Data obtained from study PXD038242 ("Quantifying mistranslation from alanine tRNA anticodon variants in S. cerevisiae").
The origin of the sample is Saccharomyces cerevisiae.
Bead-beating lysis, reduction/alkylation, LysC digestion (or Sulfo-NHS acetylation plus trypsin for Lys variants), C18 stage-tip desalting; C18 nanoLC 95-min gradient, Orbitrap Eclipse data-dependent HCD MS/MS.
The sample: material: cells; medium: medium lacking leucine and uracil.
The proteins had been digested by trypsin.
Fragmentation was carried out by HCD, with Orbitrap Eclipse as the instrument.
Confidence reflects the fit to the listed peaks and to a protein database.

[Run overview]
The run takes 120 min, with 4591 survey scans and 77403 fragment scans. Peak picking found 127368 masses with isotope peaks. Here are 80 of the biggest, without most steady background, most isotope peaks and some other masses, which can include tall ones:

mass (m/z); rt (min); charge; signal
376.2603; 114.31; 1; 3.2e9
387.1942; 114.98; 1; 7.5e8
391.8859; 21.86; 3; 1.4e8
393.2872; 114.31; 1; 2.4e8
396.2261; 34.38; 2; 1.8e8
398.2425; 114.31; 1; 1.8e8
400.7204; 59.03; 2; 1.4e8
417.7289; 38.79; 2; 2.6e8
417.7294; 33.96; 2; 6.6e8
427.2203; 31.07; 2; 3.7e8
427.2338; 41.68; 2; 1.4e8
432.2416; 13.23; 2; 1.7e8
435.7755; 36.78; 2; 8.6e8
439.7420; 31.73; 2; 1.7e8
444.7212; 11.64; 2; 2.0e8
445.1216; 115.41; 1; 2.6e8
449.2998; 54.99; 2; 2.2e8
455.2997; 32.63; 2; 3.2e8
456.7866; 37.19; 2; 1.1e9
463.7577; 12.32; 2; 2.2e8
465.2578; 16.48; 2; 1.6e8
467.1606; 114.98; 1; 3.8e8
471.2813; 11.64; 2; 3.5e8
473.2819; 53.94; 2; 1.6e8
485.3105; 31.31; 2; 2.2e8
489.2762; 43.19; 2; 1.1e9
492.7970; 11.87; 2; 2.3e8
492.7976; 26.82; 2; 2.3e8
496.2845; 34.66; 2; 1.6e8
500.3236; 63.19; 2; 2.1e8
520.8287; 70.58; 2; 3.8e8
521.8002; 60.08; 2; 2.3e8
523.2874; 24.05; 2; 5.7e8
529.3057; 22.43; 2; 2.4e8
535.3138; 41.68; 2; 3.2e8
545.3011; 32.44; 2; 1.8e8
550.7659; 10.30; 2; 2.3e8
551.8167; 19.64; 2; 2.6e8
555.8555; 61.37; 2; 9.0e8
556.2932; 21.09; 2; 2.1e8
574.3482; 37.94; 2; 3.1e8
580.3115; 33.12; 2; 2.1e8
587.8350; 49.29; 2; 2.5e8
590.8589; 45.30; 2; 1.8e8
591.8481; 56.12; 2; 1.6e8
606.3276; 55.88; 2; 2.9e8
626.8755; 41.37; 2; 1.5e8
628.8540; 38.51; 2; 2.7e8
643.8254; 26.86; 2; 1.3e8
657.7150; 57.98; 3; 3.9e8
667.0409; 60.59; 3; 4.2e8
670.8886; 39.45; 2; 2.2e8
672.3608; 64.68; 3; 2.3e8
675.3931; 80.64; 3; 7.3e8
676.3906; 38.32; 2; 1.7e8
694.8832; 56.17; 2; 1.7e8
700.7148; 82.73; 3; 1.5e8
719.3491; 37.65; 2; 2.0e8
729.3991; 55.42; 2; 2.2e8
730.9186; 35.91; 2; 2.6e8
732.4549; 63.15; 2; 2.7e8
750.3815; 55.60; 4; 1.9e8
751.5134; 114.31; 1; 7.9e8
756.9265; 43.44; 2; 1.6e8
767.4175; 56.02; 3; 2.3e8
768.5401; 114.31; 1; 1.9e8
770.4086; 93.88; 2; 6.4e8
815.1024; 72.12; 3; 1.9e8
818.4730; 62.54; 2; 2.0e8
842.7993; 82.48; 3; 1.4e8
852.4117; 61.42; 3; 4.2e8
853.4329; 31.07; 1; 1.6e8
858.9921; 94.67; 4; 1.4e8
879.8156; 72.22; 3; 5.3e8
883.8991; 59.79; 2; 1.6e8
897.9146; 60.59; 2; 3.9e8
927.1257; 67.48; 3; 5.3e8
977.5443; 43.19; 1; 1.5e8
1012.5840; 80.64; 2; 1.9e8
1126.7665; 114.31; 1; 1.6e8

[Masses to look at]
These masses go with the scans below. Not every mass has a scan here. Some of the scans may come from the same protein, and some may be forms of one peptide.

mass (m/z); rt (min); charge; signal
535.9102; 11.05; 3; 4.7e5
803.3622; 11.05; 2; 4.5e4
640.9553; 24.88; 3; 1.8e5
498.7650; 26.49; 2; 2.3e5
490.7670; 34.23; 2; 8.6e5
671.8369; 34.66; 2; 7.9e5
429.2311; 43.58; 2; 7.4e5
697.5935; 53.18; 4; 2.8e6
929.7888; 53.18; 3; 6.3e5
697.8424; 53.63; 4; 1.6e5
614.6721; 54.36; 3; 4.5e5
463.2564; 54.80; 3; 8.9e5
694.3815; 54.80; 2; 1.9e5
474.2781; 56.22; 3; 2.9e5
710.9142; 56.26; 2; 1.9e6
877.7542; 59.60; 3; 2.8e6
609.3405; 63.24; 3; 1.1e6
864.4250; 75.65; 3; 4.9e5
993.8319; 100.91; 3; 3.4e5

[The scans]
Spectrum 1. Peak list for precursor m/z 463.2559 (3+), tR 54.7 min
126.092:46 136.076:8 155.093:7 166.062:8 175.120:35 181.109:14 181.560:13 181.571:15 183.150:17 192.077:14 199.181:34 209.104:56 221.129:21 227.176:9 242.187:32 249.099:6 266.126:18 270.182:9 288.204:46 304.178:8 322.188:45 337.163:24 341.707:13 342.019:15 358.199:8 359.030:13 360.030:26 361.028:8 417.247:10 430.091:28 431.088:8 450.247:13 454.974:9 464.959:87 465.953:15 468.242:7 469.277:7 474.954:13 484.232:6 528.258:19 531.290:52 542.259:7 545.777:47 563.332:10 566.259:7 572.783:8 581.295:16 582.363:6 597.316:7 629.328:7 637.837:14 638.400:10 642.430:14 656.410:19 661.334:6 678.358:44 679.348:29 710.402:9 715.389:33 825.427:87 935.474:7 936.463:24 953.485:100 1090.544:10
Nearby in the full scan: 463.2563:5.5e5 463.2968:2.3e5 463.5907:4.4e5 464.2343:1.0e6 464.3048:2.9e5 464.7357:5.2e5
Interpretation: ILAHQFFNELR (0.99)
Source protein: Protein kinase MCK1 (MCK1, P21965)
Assignments: 953.485 (y_7), 825.427 (y_6), 209.104 (int(AH)), 531.290 (y_4), 545.777 (y_8++), 288.204 (y_2), 322.188 (int(LAH)), 678.358 (y_5), 175.120 (y_1), 199.181 (a_2), 936.463 (y_7-NH3), 337.163 (int(AHQ)), 266.126 (int(HQ)), 581.295 (y_9++), 637.837 (y_10++), 181.109 (int(AH-CO)), 450.247 (int(LAHQ)), 417.247 (y_3), 1090.544 (y_8), 563.332 (b_5), 710.402 (b_6), 227.176 (b_2), 572.783 (y_9-NH3++), 629.328 (y_10-NH3++), 468.242 (y_7-H2O++), 935.474 (y_7-H2O), 484.232 (int(AHQF)), 661.334 (y_5-NH3)

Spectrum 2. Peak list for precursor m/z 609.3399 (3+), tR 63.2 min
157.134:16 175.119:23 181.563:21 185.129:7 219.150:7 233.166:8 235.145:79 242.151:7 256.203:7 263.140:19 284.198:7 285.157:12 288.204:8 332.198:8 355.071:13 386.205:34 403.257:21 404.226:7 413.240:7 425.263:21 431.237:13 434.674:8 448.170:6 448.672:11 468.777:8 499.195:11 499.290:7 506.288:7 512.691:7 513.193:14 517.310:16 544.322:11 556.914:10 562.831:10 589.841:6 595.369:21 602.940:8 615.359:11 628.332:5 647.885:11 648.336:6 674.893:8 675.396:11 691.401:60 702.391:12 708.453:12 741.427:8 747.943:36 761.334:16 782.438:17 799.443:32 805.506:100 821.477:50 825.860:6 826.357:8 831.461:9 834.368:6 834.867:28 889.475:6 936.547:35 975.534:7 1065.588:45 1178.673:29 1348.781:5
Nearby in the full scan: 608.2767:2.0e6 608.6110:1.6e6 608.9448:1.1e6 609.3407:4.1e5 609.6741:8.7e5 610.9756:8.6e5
Interpretation: YVTNK[Acetyl]LEMPLK[Acetyl]HIR (0.90)
Source protein: Protein kinase MCK1 (MCK1, P21965)
Assignments: 805.506 (y_6), 235.145 (a_2), 1065.588 (y_8), 936.547 (y_7), 386.205 (int(TNK[Acetyl])), 1178.673 (y_9), 175.119 (y_1), 403.257 (y_6++), 595.369 (y_4), 425.263 (y_3), 263.140 (b_2), 782.438 (y_12++), 285.157 (int(NK[Acetyl])), 708.453 (y_5), 675.396 (y_10++ isotope), 288.204 (y_2), 674.893 (y_10++), 468.777 (y_7++), 499.290 (int(TNK[Acetyl]L)), 284.198 (int(K[Acetyl]L)), 413.240 (int(K[Acetyl]LE)), 256.203 (int(K[Acetyl]L-CO)), 648.336 (b_5), 589.841 (y_9++), 1348.781 (y_10)

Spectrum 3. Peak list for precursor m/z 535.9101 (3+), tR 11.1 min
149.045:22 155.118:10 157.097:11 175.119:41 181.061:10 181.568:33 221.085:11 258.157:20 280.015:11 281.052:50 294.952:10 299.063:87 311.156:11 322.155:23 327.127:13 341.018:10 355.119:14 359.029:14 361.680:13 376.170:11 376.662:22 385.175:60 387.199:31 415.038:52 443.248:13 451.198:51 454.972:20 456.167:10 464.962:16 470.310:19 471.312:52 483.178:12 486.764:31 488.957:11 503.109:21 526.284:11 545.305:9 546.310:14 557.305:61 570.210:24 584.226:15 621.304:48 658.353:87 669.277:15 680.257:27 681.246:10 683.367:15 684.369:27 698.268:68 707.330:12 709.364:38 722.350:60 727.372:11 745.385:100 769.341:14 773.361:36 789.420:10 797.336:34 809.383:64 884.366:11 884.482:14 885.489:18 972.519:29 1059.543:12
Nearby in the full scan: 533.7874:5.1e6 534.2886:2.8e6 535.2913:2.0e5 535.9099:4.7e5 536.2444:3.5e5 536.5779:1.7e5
Interpretation: GAGC[Carbamidomethyl]HTNVSTK[Acetyl]EM[Oxidation]R (0.99)
Source protein: Glutamine synthetase (GLN1, P32288)
Assignments: 745.385 (y_6-CH4SO), 658.353 (y_5-CH4SO), 698.268 (b_7), 809.383 (y_6), 557.305 (y_4-CH4SO), 722.350 (y_5), 451.198 (y_3), 621.304 (y_4), 175.119 (y_1), 797.336 (b_8), 387.199 (y_3-CH4SO), 680.257 (b_7-H2O), 322.155 (y_2), 258.157 (y_2-CH4SO), 584.226 (b_6), 355.119 (int(GC[Carbamidomethyl]H)), 769.341 (a_8), 361.680 (y_5++), 483.178 (b_5), 1059.543 (y_9-CH4SO), 311.156 (y_4++), 884.366 (b_9), 681.246 (b_7-NH3), 456.167 (int(GC[Carbamidomethyl]HT))

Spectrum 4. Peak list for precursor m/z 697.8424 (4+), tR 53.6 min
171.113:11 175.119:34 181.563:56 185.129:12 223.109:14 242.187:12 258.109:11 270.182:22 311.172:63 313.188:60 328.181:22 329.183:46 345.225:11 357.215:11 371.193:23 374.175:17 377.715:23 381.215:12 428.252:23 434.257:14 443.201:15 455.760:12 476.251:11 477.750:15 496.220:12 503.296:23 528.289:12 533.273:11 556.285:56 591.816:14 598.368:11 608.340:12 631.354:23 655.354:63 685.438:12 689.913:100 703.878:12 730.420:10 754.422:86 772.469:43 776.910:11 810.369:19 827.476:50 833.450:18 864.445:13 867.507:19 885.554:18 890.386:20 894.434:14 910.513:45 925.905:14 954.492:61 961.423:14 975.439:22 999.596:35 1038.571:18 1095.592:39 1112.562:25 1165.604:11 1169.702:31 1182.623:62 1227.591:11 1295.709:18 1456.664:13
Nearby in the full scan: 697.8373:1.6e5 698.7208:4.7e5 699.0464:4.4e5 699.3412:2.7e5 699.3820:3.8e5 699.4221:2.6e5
Interpretation: RGDNIVVLAAC[Carbamidomethyl]YN[Deamidated]NDGTPNK[Acetyl]FNHR (0.45); alternatively RGDNIVVLAAC[Carbamidomethyl]YNN[Deamidated]DGTPNK[Acetyl]FNHR (0.40)
Source protein: Glutamine synthetase (GLN1, P32288)
Assignments, taking the likeliest candidate: 754.422 (b_7), 655.354 (b_6), 954.492 (y_7), 556.285 (b_5), 175.119 (y_1), 1112.562 (y_9), 377.715 (b_7++), 328.181 (b_6++), 890.386 (y_14++), 867.507 (b_8), 810.369 (y_13++), 443.201 (b_4), 477.750 (y_7++), 434.257 (b_8++), 925.905 (y_15++), 961.423 (y_16++), 1456.664 (y_12), 528.289 (a_5), 1227.591 (y_10)

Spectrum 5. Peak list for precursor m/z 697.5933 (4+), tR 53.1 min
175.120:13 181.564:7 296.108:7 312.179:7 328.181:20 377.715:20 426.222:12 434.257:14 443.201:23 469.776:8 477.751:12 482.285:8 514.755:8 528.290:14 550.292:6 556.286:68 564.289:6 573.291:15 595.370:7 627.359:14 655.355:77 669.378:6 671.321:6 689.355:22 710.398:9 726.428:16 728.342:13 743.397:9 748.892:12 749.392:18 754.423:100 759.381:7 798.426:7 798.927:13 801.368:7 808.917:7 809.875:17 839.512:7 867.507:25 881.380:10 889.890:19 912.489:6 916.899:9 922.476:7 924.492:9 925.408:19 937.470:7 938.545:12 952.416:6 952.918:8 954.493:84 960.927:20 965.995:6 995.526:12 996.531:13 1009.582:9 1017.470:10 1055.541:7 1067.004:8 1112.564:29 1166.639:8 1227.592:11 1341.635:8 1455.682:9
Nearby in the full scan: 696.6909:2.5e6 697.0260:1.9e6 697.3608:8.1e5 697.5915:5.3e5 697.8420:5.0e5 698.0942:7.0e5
Interpretation: RGDNIVVLAAC[Carbamidomethyl]YNNDGTPNK[Acetyl]FNHR (0.99)
Source protein: Glutamine synthetase (GLN1, P32288)
Assignments: 754.423 (b_7), 954.493 (y_7), 655.355 (b_6), 556.286 (b_5), 1112.564 (y_9), 867.507 (b_8), 443.201 (b_4), 328.181 (b_6++), 960.927 (y_16++), 377.715 (b_7++), 925.408 (y_15++), 889.890 (y_14++), 809.875 (y_13++), 726.428 (a_7), 573.291 (y_4), 528.290 (a_5), 434.257 (b_8++), 627.359 (a_6), 175.120 (y_1), 728.342 (y_12++), 426.222 (y_3), 477.751 (y_7++), 938.545 (b_9), 1227.592 (y_10), 1017.470 (y_17++), 881.380 (y_14-NH3++), 1009.582 (b_10), 1455.682 (y_12), 916.899 (y_15-NH3++), 743.397 (y_5), 1341.635 (y_11), 469.776 (b_9++), 952.918 (y_16-NH3++ isotope), 1067.004 (y_18++), 312.179 (y_2), 937.470 (y_7-NH3), 839.512 (a_8), 1055.541 (y_8), 801.368 (y_13-NH3++), 671.321 (y_11++), 952.416 (y_16-NH3++)

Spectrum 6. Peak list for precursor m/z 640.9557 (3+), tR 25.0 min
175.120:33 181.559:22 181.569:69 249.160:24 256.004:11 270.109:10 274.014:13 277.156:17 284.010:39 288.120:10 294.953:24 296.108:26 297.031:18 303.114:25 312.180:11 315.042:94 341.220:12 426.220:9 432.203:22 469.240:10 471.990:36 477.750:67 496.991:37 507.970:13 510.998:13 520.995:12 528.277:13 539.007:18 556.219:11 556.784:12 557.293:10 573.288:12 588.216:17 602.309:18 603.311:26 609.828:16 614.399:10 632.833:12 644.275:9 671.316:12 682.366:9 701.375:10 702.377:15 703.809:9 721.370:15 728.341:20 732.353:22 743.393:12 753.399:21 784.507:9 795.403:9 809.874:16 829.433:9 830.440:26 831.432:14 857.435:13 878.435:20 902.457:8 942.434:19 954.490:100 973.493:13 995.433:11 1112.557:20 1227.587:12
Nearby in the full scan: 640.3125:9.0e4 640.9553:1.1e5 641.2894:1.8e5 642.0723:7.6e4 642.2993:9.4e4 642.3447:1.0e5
Against scan 5, this peptide measures about 866.50 Da lighter. Shared peaks include scan 5's y_5, y_7, y_7++, y_9, y_10, y_11++, y_12++ and y_13++.
Interpretation: AAC[Carbamidomethyl]YNNDGTPNK[Acetyl]FNHR (0.99)
Source protein: Glutamine synthetase (GLN1, P32288)
Assignments: 954.490 (y_7), 477.750 (y_7++), 175.120 (y_1), 303.114 (b_3), 728.341 (y_12++), 1112.557 (y_9), 809.874 (y_13++), 857.435 (y_6), 528.277 (y_8++), 743.393 (y_5), 556.784 (y_9++), 573.288 (y_4), 1227.587 (y_10), 671.316 (y_11++), 312.180 (y_2), 469.240 (y_7-NH3++), 426.220 (y_3)

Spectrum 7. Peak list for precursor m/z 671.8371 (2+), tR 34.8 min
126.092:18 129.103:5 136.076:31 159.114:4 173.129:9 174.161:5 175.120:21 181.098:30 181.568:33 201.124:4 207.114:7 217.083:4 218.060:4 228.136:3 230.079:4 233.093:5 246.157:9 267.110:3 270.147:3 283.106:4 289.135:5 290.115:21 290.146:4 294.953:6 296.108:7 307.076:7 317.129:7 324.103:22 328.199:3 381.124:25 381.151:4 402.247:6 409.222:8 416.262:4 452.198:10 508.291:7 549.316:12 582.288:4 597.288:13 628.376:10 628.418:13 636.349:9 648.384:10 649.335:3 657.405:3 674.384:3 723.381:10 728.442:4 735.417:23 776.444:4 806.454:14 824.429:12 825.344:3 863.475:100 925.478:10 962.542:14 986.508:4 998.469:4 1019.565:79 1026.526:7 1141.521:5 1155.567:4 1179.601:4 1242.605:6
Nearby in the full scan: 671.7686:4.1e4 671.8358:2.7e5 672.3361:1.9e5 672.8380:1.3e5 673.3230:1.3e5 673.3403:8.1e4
Interpretation: YC[Carbamidomethyl]GVGAGK[Acetyl]VYAR (0.99)
Source protein: Glutamine synthetase (GLN1, P32288)
Assignments: 863.475 (y_8), 1019.565 (y_10), 136.076 (imm(Y)), 381.124 (b_3), 735.417 (y_6), 324.103 (b_2), 175.120 (y_1), 126.092 (imm(K(ac)-NH3)), 806.454 (y_7), 962.542 (y_9), 246.157 (y_2), 409.222 (y_3), 296.108 (a_2), 508.291 (y_4), 317.129 (int(C[Carbamidomethyl]GV)), 218.060 (int(C[Carbamidomethyl]G)), 1179.601 (y_11), 228.136 (int(GK[Acetyl]))

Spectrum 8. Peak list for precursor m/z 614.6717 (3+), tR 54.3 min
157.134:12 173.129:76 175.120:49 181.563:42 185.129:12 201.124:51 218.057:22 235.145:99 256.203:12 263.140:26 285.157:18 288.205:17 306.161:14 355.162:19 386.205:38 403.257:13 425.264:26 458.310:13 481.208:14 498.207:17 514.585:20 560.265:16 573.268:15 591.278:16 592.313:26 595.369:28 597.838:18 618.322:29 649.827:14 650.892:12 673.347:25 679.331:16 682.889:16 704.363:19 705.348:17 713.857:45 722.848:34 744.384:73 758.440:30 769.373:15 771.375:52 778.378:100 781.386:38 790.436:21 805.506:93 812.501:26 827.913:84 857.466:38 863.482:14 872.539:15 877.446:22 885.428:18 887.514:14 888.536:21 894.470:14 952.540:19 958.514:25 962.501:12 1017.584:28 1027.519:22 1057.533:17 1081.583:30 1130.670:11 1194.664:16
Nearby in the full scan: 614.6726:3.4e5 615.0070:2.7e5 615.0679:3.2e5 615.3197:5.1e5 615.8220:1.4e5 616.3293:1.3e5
Relative to scan 2, this peptide measures about 16.00 Da heavier. The peaks in common include scan 2's b_2, y_1, y_2, y_3, y_4, y_6 and y_6++. Moved by the same mass, divided by the ion's charge: that scan's y_7 to 952.540, y_8 to 1081.583, y_9 to 1194.664, y_9++ to 597.838, y_10++ to 682.889.
Interpretation: YVTNK[Acetyl]LEM[Oxidation]PLK[Acetyl]HIR (0.90)
Source protein: Protein kinase MCK1 (MCK1, P21965)
Assignments: 235.145 (a_2), 805.506 (y_6), 175.120 (y_1), 386.205 (int(TNK[Acetyl])), 1081.583 (y_8), 758.440 (y_12-CH4SO++), 1017.584 (y_8-CH4SO), 595.369 (y_4), 425.264 (y_3), 263.140 (b_2), 790.436 (y_12++), 952.540 (y_7), 597.838 (y_9++), 288.205 (y_2), 682.889 (y_10++), 1194.664 (y_9), 403.257 (y_6++), 650.892 (y_10-CH4SO++), 1130.670 (y_9-CH4SO)

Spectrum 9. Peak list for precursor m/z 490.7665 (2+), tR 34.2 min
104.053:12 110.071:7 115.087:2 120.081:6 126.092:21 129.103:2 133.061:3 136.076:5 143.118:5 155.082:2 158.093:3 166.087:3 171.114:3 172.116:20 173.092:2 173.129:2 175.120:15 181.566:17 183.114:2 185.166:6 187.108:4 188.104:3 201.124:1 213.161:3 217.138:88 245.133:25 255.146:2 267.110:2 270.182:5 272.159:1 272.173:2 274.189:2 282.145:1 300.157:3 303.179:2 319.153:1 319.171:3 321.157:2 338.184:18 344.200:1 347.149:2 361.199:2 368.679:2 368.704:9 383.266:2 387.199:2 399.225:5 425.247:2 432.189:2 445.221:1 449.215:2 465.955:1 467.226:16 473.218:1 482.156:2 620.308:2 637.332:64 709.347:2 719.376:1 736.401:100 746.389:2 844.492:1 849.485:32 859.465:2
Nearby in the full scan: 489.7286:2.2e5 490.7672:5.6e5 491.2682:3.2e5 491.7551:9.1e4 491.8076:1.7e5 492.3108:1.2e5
Interpretation: MLVK[Acetyl]EYR (0.99)
Source protein: Protein kinase MCK1 (MCK1, P21965)
Assignments: 736.401 (y_5), 217.138 (a_2), 637.332 (y_4), 849.485 (y_6), 245.133 (b_2), 126.092 (imm(K(ac)-NH3)), 338.184 (y_2), 467.226 (y_3), 175.120 (y_1), 104.053 (imm(M)), 368.704 (y_5++), 185.166 (int(LV-CO)), 143.118 (imm(K(ac))), 270.182 (int(VK[Acetyl])), 136.076 (imm(Y)), 399.225 (int(VK[Acetyl]E)), 158.093 (y_1-NH3), 300.157 (int(K[Acetyl]E)), 319.171 (y_4++), 213.161 (int(LV)), 620.308 (y_4-NH3), 425.247 (y_6++), 449.215 (y_3-H2O), 383.266 (int(LVK[Acetyl])), 321.157 (y_2-NH3), 344.200 (b_3), 272.159 (int(K[Acetyl]E-CO)), 719.376 (y_5-NH3), 282.145 (int(K[Acetyl]E-H2O))

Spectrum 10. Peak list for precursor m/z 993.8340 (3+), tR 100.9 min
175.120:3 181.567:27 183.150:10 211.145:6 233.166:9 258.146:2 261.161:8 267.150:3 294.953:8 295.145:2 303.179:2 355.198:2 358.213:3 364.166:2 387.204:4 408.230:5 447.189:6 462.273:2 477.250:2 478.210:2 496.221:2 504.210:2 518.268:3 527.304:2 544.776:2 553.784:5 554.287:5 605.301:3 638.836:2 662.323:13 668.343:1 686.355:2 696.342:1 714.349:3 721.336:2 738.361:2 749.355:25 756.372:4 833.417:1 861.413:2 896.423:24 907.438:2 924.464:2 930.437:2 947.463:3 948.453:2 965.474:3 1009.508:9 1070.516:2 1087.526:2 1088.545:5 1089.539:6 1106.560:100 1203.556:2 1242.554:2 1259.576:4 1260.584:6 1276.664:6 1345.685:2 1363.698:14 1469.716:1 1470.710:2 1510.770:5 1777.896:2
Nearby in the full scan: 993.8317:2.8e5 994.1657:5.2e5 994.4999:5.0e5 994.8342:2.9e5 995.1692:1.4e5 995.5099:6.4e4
Interpretation: FIFFSNPAYDGPLFSK[Acetyl]PLFSGSSQQR (0.99)
Source protein: Protein kinase MCK1 (MCK1, P21965)
Assignments: 1106.560 (y_10), 749.355 (y_7), 896.423 (y_8), 1363.698 (y_12), 662.323 (y_6), 183.150 (int(PL-CO)), 233.166 (a_2), 1009.508 (y_9), 261.161 (b_2), 211.145 (int(PL)), 1089.539 (y_10-NH3), 1276.664 (y_11), 447.189 (int(PAYD)), 1510.770 (y_13), 554.287 (y_10++ isotope), 408.230 (b_3), 553.784 (y_10++), 1088.545 (y_10-H2O), 756.372 (b_6), 1259.576 (b_11), 605.301 (y_5), 175.120 (y_1), 518.268 (y_4), 358.213 (int(PLF)), 267.150 (int(FF-CO)), 638.836 (y_11++), 258.146 (int(SK[Acetyl])), 1087.526 (b_9), 907.438 (b_8-NH3), 1470.710 (b_13 isotope), 504.210 (int(PAYDG)), 544.776 (y_10-H2O++), 355.198 (int(SK[Acetyl]P)), 303.179 (y_2), 496.221 (int(FFSN)), 924.464 (b_8), 1345.685 (y_12-H2O), 1242.554 (b_11-NH3), 738.361 (b_6-H2O), 295.145 (int(FF)), 1469.716 (b_13)

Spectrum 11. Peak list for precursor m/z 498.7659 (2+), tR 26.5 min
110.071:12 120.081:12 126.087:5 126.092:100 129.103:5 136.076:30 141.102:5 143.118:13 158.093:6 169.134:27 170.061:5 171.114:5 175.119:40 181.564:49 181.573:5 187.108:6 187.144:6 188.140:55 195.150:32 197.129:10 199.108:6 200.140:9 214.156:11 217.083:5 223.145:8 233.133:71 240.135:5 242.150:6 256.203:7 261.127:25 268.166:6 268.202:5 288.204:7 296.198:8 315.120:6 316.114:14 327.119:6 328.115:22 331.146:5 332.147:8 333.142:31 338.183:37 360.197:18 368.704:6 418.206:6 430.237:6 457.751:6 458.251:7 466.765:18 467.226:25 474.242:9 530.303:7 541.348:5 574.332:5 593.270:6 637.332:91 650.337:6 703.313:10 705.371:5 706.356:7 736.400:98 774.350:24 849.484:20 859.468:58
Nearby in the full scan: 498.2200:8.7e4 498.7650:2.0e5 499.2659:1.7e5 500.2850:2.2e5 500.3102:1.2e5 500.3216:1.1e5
Compared with scan 9, the neutral mass is about 16.00 Da heavier. The peaks in common include that scan's y_1, y_2, y_3, y_4, y_5, y_5++ and y_6. Moved by the same mass: scan 9's b_2 to 261.127, b_3 to 360.197.
Interpretation: M[Oxidation]LVK[Acetyl]EYR (0.99)
Source protein: Protein kinase MCK1 (MCK1, P21965)
Assignments: 126.092 (imm(K(ac)-NH3)), 736.400 (y_5), 637.332 (y_4), 233.133 (a_2), 175.119 (y_1), 338.183 (y_2), 136.076 (imm(Y)), 261.127 (b_2), 467.226 (y_3), 849.484 (y_6), 466.765 (p-CH4SO++), 360.197 (b_3), 143.118 (imm(K(ac))), 197.129 (b_2-CH4SO), 296.198 (b_3-CH4SO), 530.303 (b_4), 368.704 (y_5++), 158.093 (y_1-NH3)

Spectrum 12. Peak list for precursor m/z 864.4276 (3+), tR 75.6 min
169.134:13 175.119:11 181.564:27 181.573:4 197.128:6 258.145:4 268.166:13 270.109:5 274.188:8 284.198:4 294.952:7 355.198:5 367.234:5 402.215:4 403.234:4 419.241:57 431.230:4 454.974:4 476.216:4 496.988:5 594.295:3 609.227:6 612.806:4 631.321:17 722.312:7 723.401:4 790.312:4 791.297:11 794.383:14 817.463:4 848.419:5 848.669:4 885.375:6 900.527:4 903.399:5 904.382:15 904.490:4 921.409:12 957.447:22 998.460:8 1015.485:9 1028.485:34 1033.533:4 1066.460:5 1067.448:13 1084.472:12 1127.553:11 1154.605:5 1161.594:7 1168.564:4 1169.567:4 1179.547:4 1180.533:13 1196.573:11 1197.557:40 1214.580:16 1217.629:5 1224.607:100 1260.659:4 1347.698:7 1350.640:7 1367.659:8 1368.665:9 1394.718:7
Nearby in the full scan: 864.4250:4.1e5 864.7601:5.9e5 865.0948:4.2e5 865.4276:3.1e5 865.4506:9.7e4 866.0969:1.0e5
Interpretation: QAPGHDSDIYLK[Acetyl]PVAYYPDPFR (0.99)
Source protein: Glutamine synthetase (GLN1, P32288)
Assignments: 1224.607 (y_10), 419.241 (y_3), 1197.557 (b_11), 1028.485 (y_8), 957.447 (y_7), 631.321 (y_5), 904.382 (b_9-NH3), 794.383 (y_6), 268.166 (int(K[Acetyl]P)), 1067.448 (b_10-NH3), 169.134 (int(PV-CO)), 1180.533 (b_11-NH3), 1084.472 (b_10), 921.409 (b_9), 791.297 (b_8-NH3), 175.119 (y_1), 1127.553 (y_9), 1368.665 (b_12 isotope), 1367.659 (b_12), 1394.718 (y_11), 1350.640 (b_12-NH3), 197.128 (int(PV)), 609.227 (int(PGHDSD)), 903.399 (b_9-H2O), 367.234 (int(K[Acetyl]PV)), 1066.460 (b_10-H2O), 402.215 (y_3-NH3), 612.806 (y_10++), 284.198 (int(LK[Acetyl])), 1169.567 (a_11), 1179.547 (b_11-H2O), 431.230 (int(PVAY)), 790.312 (b_8-H2O), 594.295 (int(PVAYY))

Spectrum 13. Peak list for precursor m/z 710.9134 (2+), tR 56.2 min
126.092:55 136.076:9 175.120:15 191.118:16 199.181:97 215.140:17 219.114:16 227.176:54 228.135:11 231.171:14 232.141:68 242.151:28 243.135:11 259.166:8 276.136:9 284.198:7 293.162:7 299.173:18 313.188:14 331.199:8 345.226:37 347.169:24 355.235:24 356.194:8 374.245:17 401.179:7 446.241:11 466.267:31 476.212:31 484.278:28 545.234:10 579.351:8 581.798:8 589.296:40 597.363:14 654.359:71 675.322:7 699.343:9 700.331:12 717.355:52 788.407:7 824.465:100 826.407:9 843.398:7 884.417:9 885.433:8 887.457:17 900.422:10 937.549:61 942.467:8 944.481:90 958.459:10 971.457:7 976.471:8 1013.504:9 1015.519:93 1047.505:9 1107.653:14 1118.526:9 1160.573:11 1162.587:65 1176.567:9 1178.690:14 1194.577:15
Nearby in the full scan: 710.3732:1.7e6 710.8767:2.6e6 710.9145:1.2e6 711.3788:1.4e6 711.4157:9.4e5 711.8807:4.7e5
Interpretation: EIAK[Acetyl]LLGPPDK[Acetyl]R (0.90)
Source protein: Protein kinase MCK1 (MCK1, P21965)
Assignments: 824.465 (y_7), 654.359 (y_5), 937.549 (y_8), 126.092 (imm(K(ac)-NH3)), 345.226 (y_2), 466.267 (b_4-H2O), 484.278 (b_4), 355.235 (int(IAK[Acetyl])), 215.140 (a_2), 175.120 (y_1), 1107.653 (y_9), 597.363 (b_5), 1178.690 (y_10), 243.135 (b_2), 356.194 (y_6++), 579.351 (b_5-H2O), 284.198 (int(LLG))

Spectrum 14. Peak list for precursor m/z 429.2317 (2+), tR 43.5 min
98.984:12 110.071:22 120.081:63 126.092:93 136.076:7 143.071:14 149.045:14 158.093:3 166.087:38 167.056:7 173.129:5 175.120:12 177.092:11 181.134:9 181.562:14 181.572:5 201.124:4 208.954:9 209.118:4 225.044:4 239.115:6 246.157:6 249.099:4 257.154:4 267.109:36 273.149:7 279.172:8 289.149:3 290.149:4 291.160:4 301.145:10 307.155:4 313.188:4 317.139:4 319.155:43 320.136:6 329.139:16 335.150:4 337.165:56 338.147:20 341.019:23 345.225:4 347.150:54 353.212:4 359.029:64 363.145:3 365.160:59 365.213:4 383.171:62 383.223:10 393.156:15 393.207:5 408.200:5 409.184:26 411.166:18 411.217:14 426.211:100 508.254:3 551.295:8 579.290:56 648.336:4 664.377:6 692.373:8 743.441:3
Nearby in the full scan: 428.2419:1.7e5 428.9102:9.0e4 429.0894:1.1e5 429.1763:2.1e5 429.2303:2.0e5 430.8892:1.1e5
Interpretation: HEAAK[Acetyl]LF (0.98)
Source protein: Glutamine synthetase (GLN1, P32288)
Assignments: 126.092 (imm(K(ac)-NH3)), 120.081 (imm(F)), 579.290 (b_5), 166.087 (y_1), 267.109 (b_2), 409.184 (b_4), 110.071 (imm(H)), 338.147 (b_3), 551.295 (a_5), 279.172 (y_2), 692.373 (b_6), 664.377 (a_6), 320.136 (b_3-H2O), 239.115 (a_2), 249.099 (b_2-H2O), 313.188 (int(AAK[Acetyl])), 290.149 (b_5++)

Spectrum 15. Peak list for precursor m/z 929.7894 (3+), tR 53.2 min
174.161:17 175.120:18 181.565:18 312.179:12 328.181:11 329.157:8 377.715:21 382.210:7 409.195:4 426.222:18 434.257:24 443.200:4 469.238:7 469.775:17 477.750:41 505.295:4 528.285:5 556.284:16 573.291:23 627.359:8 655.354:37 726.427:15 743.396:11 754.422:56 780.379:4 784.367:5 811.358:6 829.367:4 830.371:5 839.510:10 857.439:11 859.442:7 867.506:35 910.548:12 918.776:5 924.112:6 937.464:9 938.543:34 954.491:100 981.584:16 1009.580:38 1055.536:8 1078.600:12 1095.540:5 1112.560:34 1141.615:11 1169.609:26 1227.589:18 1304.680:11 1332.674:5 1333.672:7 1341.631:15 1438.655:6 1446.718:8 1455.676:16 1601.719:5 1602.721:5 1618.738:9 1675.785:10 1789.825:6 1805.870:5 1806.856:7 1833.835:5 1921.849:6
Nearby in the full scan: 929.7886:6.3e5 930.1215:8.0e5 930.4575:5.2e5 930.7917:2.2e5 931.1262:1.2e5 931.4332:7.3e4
The same neutral mass as scan 5, in a different charge state and at about the same time. Recurring here: that scan's y_5, y_7, y_7++, y_8, y_9, y_10, y_11 and y_12.
Interpretation: RGDNIVVLAAC[Carbamidomethyl]YNNDGTPNK[Acetyl]FNHR (0.99)
Source protein: Glutamine synthetase (GLN1, P32288)
Assignments: 954.491 (y_7), 754.422 (b_7), 477.750 (y_7++), 1009.580 (b_10), 655.354 (b_6), 867.506 (b_8), 938.543 (b_9), 1112.560 (y_9), 1169.609 (b_11), 434.257 (b_8++), 573.291 (y_4), 377.715 (b_7++), 175.120 (y_1), 426.222 (y_3), 1227.589 (y_10), 469.775 (b_9++), 556.284 (b_5), 1455.676 (y_12), 981.584 (a_10), 1341.631 (y_11), 726.427 (a_7), 312.179 (y_2), 910.548 (a_9), 857.439 (y_6), 743.396 (y_5), 1141.615 (a_11), 1304.680 (a_12), 328.181 (b_6++), 839.510 (a_8), 1675.785 (b_15), 937.464 (y_7-NH3), 1618.738 (y_13), 329.157 (b_3), 627.359 (a_6), 1446.718 (b_13), 1055.536 (y_8), 469.238 (y_7-NH3++), 1333.672 (b_12 isotope), 382.210 (int(PNK[Acetyl])), 1438.655 (y_12-NH3), 924.112 (p-NH3+++), 1332.674 (b_12), 1602.721 (y_13-NH3 isotope), 1095.540 (y_9-NH3), 1601.719 (y_13-NH3), 780.379 (int(PNK[Acetyl]FNH)), 505.295 (b_10++), 443.200 (b_4), 409.195 (y_3-NH3)

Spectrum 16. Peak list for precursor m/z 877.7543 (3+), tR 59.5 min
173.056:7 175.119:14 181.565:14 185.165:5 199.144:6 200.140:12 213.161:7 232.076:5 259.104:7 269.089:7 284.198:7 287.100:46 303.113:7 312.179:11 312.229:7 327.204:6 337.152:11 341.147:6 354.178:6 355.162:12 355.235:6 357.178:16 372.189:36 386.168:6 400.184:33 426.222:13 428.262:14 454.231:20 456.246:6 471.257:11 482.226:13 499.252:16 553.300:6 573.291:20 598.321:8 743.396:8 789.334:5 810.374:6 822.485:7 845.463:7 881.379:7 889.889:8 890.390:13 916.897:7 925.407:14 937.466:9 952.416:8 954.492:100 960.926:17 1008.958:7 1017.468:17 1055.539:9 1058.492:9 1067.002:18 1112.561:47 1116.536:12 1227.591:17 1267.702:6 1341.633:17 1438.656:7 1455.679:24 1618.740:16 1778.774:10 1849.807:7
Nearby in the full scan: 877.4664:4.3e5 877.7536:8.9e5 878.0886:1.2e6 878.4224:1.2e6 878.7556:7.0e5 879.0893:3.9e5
Compared with scan 5, this peptide measures about 156.10 Da lighter. The peaks in common include scan 5's y_10, y_11, y_12, y_14++, y_15++, y_16++, y_17++ and y_18++. Moved by the same mass: scan 5's b_4 to 287.100 (b_3 here), b_5 to 400.184 (b_4 here), b_6 to 499.252 (b_5 here), b_7 to 598.321 (b_6 here).
Interpretation: GDNIVVLAAC[Carbamidomethyl]YNNDGTPNK[Acetyl]FNHR (0.99)
Source protein: Glutamine synthetase (GLN1, P32288)
Assignments: 954.492 (y_7), 1112.561 (y_9), 287.100 (b_3), 372.189 (a_4), 400.184 (b_4), 1455.679 (y_12), 573.291 (y_4), 1067.002 (y_18++), 1017.468 (y_17++), 960.926 (y_16++), 1227.591 (y_10), 1341.633 (y_11), 1618.740 (y_13), 499.252 (b_5), 175.119 (y_1), 925.407 (y_15++), 426.222 (y_3), 890.390 (y_14++ isotope), 482.226 (b_5-NH3), 1116.536 (y_19++), 471.257 (a_5), 312.179 (y_2), 1778.774 (y_14), 937.466 (y_7-NH3), 1055.539 (y_8), 1058.492 (y_18-NH3++), 743.396 (y_5), 889.889 (y_14++), 598.321 (b_6), 952.416 (y_16-NH3++), 1008.958 (y_17-NH3++), 312.229 (int(IVV)), 1438.656 (y_12-NH3), 259.104 (a_3), 269.089 (b_3-H2O), 173.056 (b_2), 284.198 (int(VLA)), 916.897 (y_15-NH3++), 1849.807 (y_15), 303.113 (int(AAC[Carbamidomethyl])), 881.379 (y_14-NH3++), 213.161 (int(IV)), 327.204 (int(NIV)), 199.144 (int(VV)), 355.235 (int(VLAA)), 232.076 (int(AC[Carbamidomethyl])), 185.165 (int(IV-CO))

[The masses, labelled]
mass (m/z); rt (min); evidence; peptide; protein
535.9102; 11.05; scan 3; GAGC[Carbamidomethyl]HTNVSTK[Acetyl]EM[Oxidation]R; GLN1
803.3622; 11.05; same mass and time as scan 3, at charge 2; GAGC[Carbamidomethyl]HTNVSTK[Acetyl]EM[Oxidation]R; GLN1
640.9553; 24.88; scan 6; AAC[Carbamidomethyl]YNNDGTPNK[Acetyl]FNHR; GLN1
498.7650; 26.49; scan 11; M[Oxidation]LVK[Acetyl]EYR; MCK1
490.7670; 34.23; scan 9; MLVK[Acetyl]EYR; MCK1
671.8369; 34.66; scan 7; YC[Carbamidomethyl]GVGAGK[Acetyl]VYAR; GLN1
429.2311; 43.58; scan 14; HEAAK[Acetyl]LF; GLN1
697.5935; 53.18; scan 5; RGDNIVVLAAC[Carbamidomethyl]YNNDGTPNK[Acetyl]FNHR; GLN1
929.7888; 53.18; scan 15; RGDNIVVLAAC[Carbamidomethyl]YNNDGTPNK[Acetyl]FNHR; GLN1
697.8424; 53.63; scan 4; RGDNIVVLAAC[Carbamidomethyl]YN[Deamidated]NDGTPNK[Acetyl]FNHR (uncertain); GLN1
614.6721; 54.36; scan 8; YVTNK[Acetyl]LEM[Oxidation]PLK[Acetyl]HIR; MCK1
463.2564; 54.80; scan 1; ILAHQFFNELR; MCK1
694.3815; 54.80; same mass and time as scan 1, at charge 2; ILAHQFFNELR; MCK1
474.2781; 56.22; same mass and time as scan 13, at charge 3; EIAK[Acetyl]LLGPPDK[Acetyl]R; MCK1
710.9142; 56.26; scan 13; EIAK[Acetyl]LLGPPDK[Acetyl]R; MCK1
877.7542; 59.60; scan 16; GDNIVVLAAC[Carbamidomethyl]YNNDGTPNK[Acetyl]FNHR; GLN1
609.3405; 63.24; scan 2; YVTNK[Acetyl]LEMPLK[Acetyl]HIR; MCK1
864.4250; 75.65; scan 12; QAPGHDSDIYLK[Acetyl]PVAYYPDPFR; GLN1
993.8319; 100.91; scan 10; FIFFSNPAYDGPLFSK[Acetyl]PLFSGSSQQR; MCK1

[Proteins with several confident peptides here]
- Scans 1, 2, 8, 9, 10, 11 and 13: 5 peptides of Protein kinase MCK1 (MCK1, P21965). These scans cover residues 33-39, 129-142, 251-288 and 321-331 of its 375 residues.
- Scans 3, 4, 5, 6, 7, 12, 14, 15 and 16: 7 peptides of Glutamine synthetase (GLN1, P32288). These scans cover residues 66-118, 159-170 and 246-259 of its 370 residues.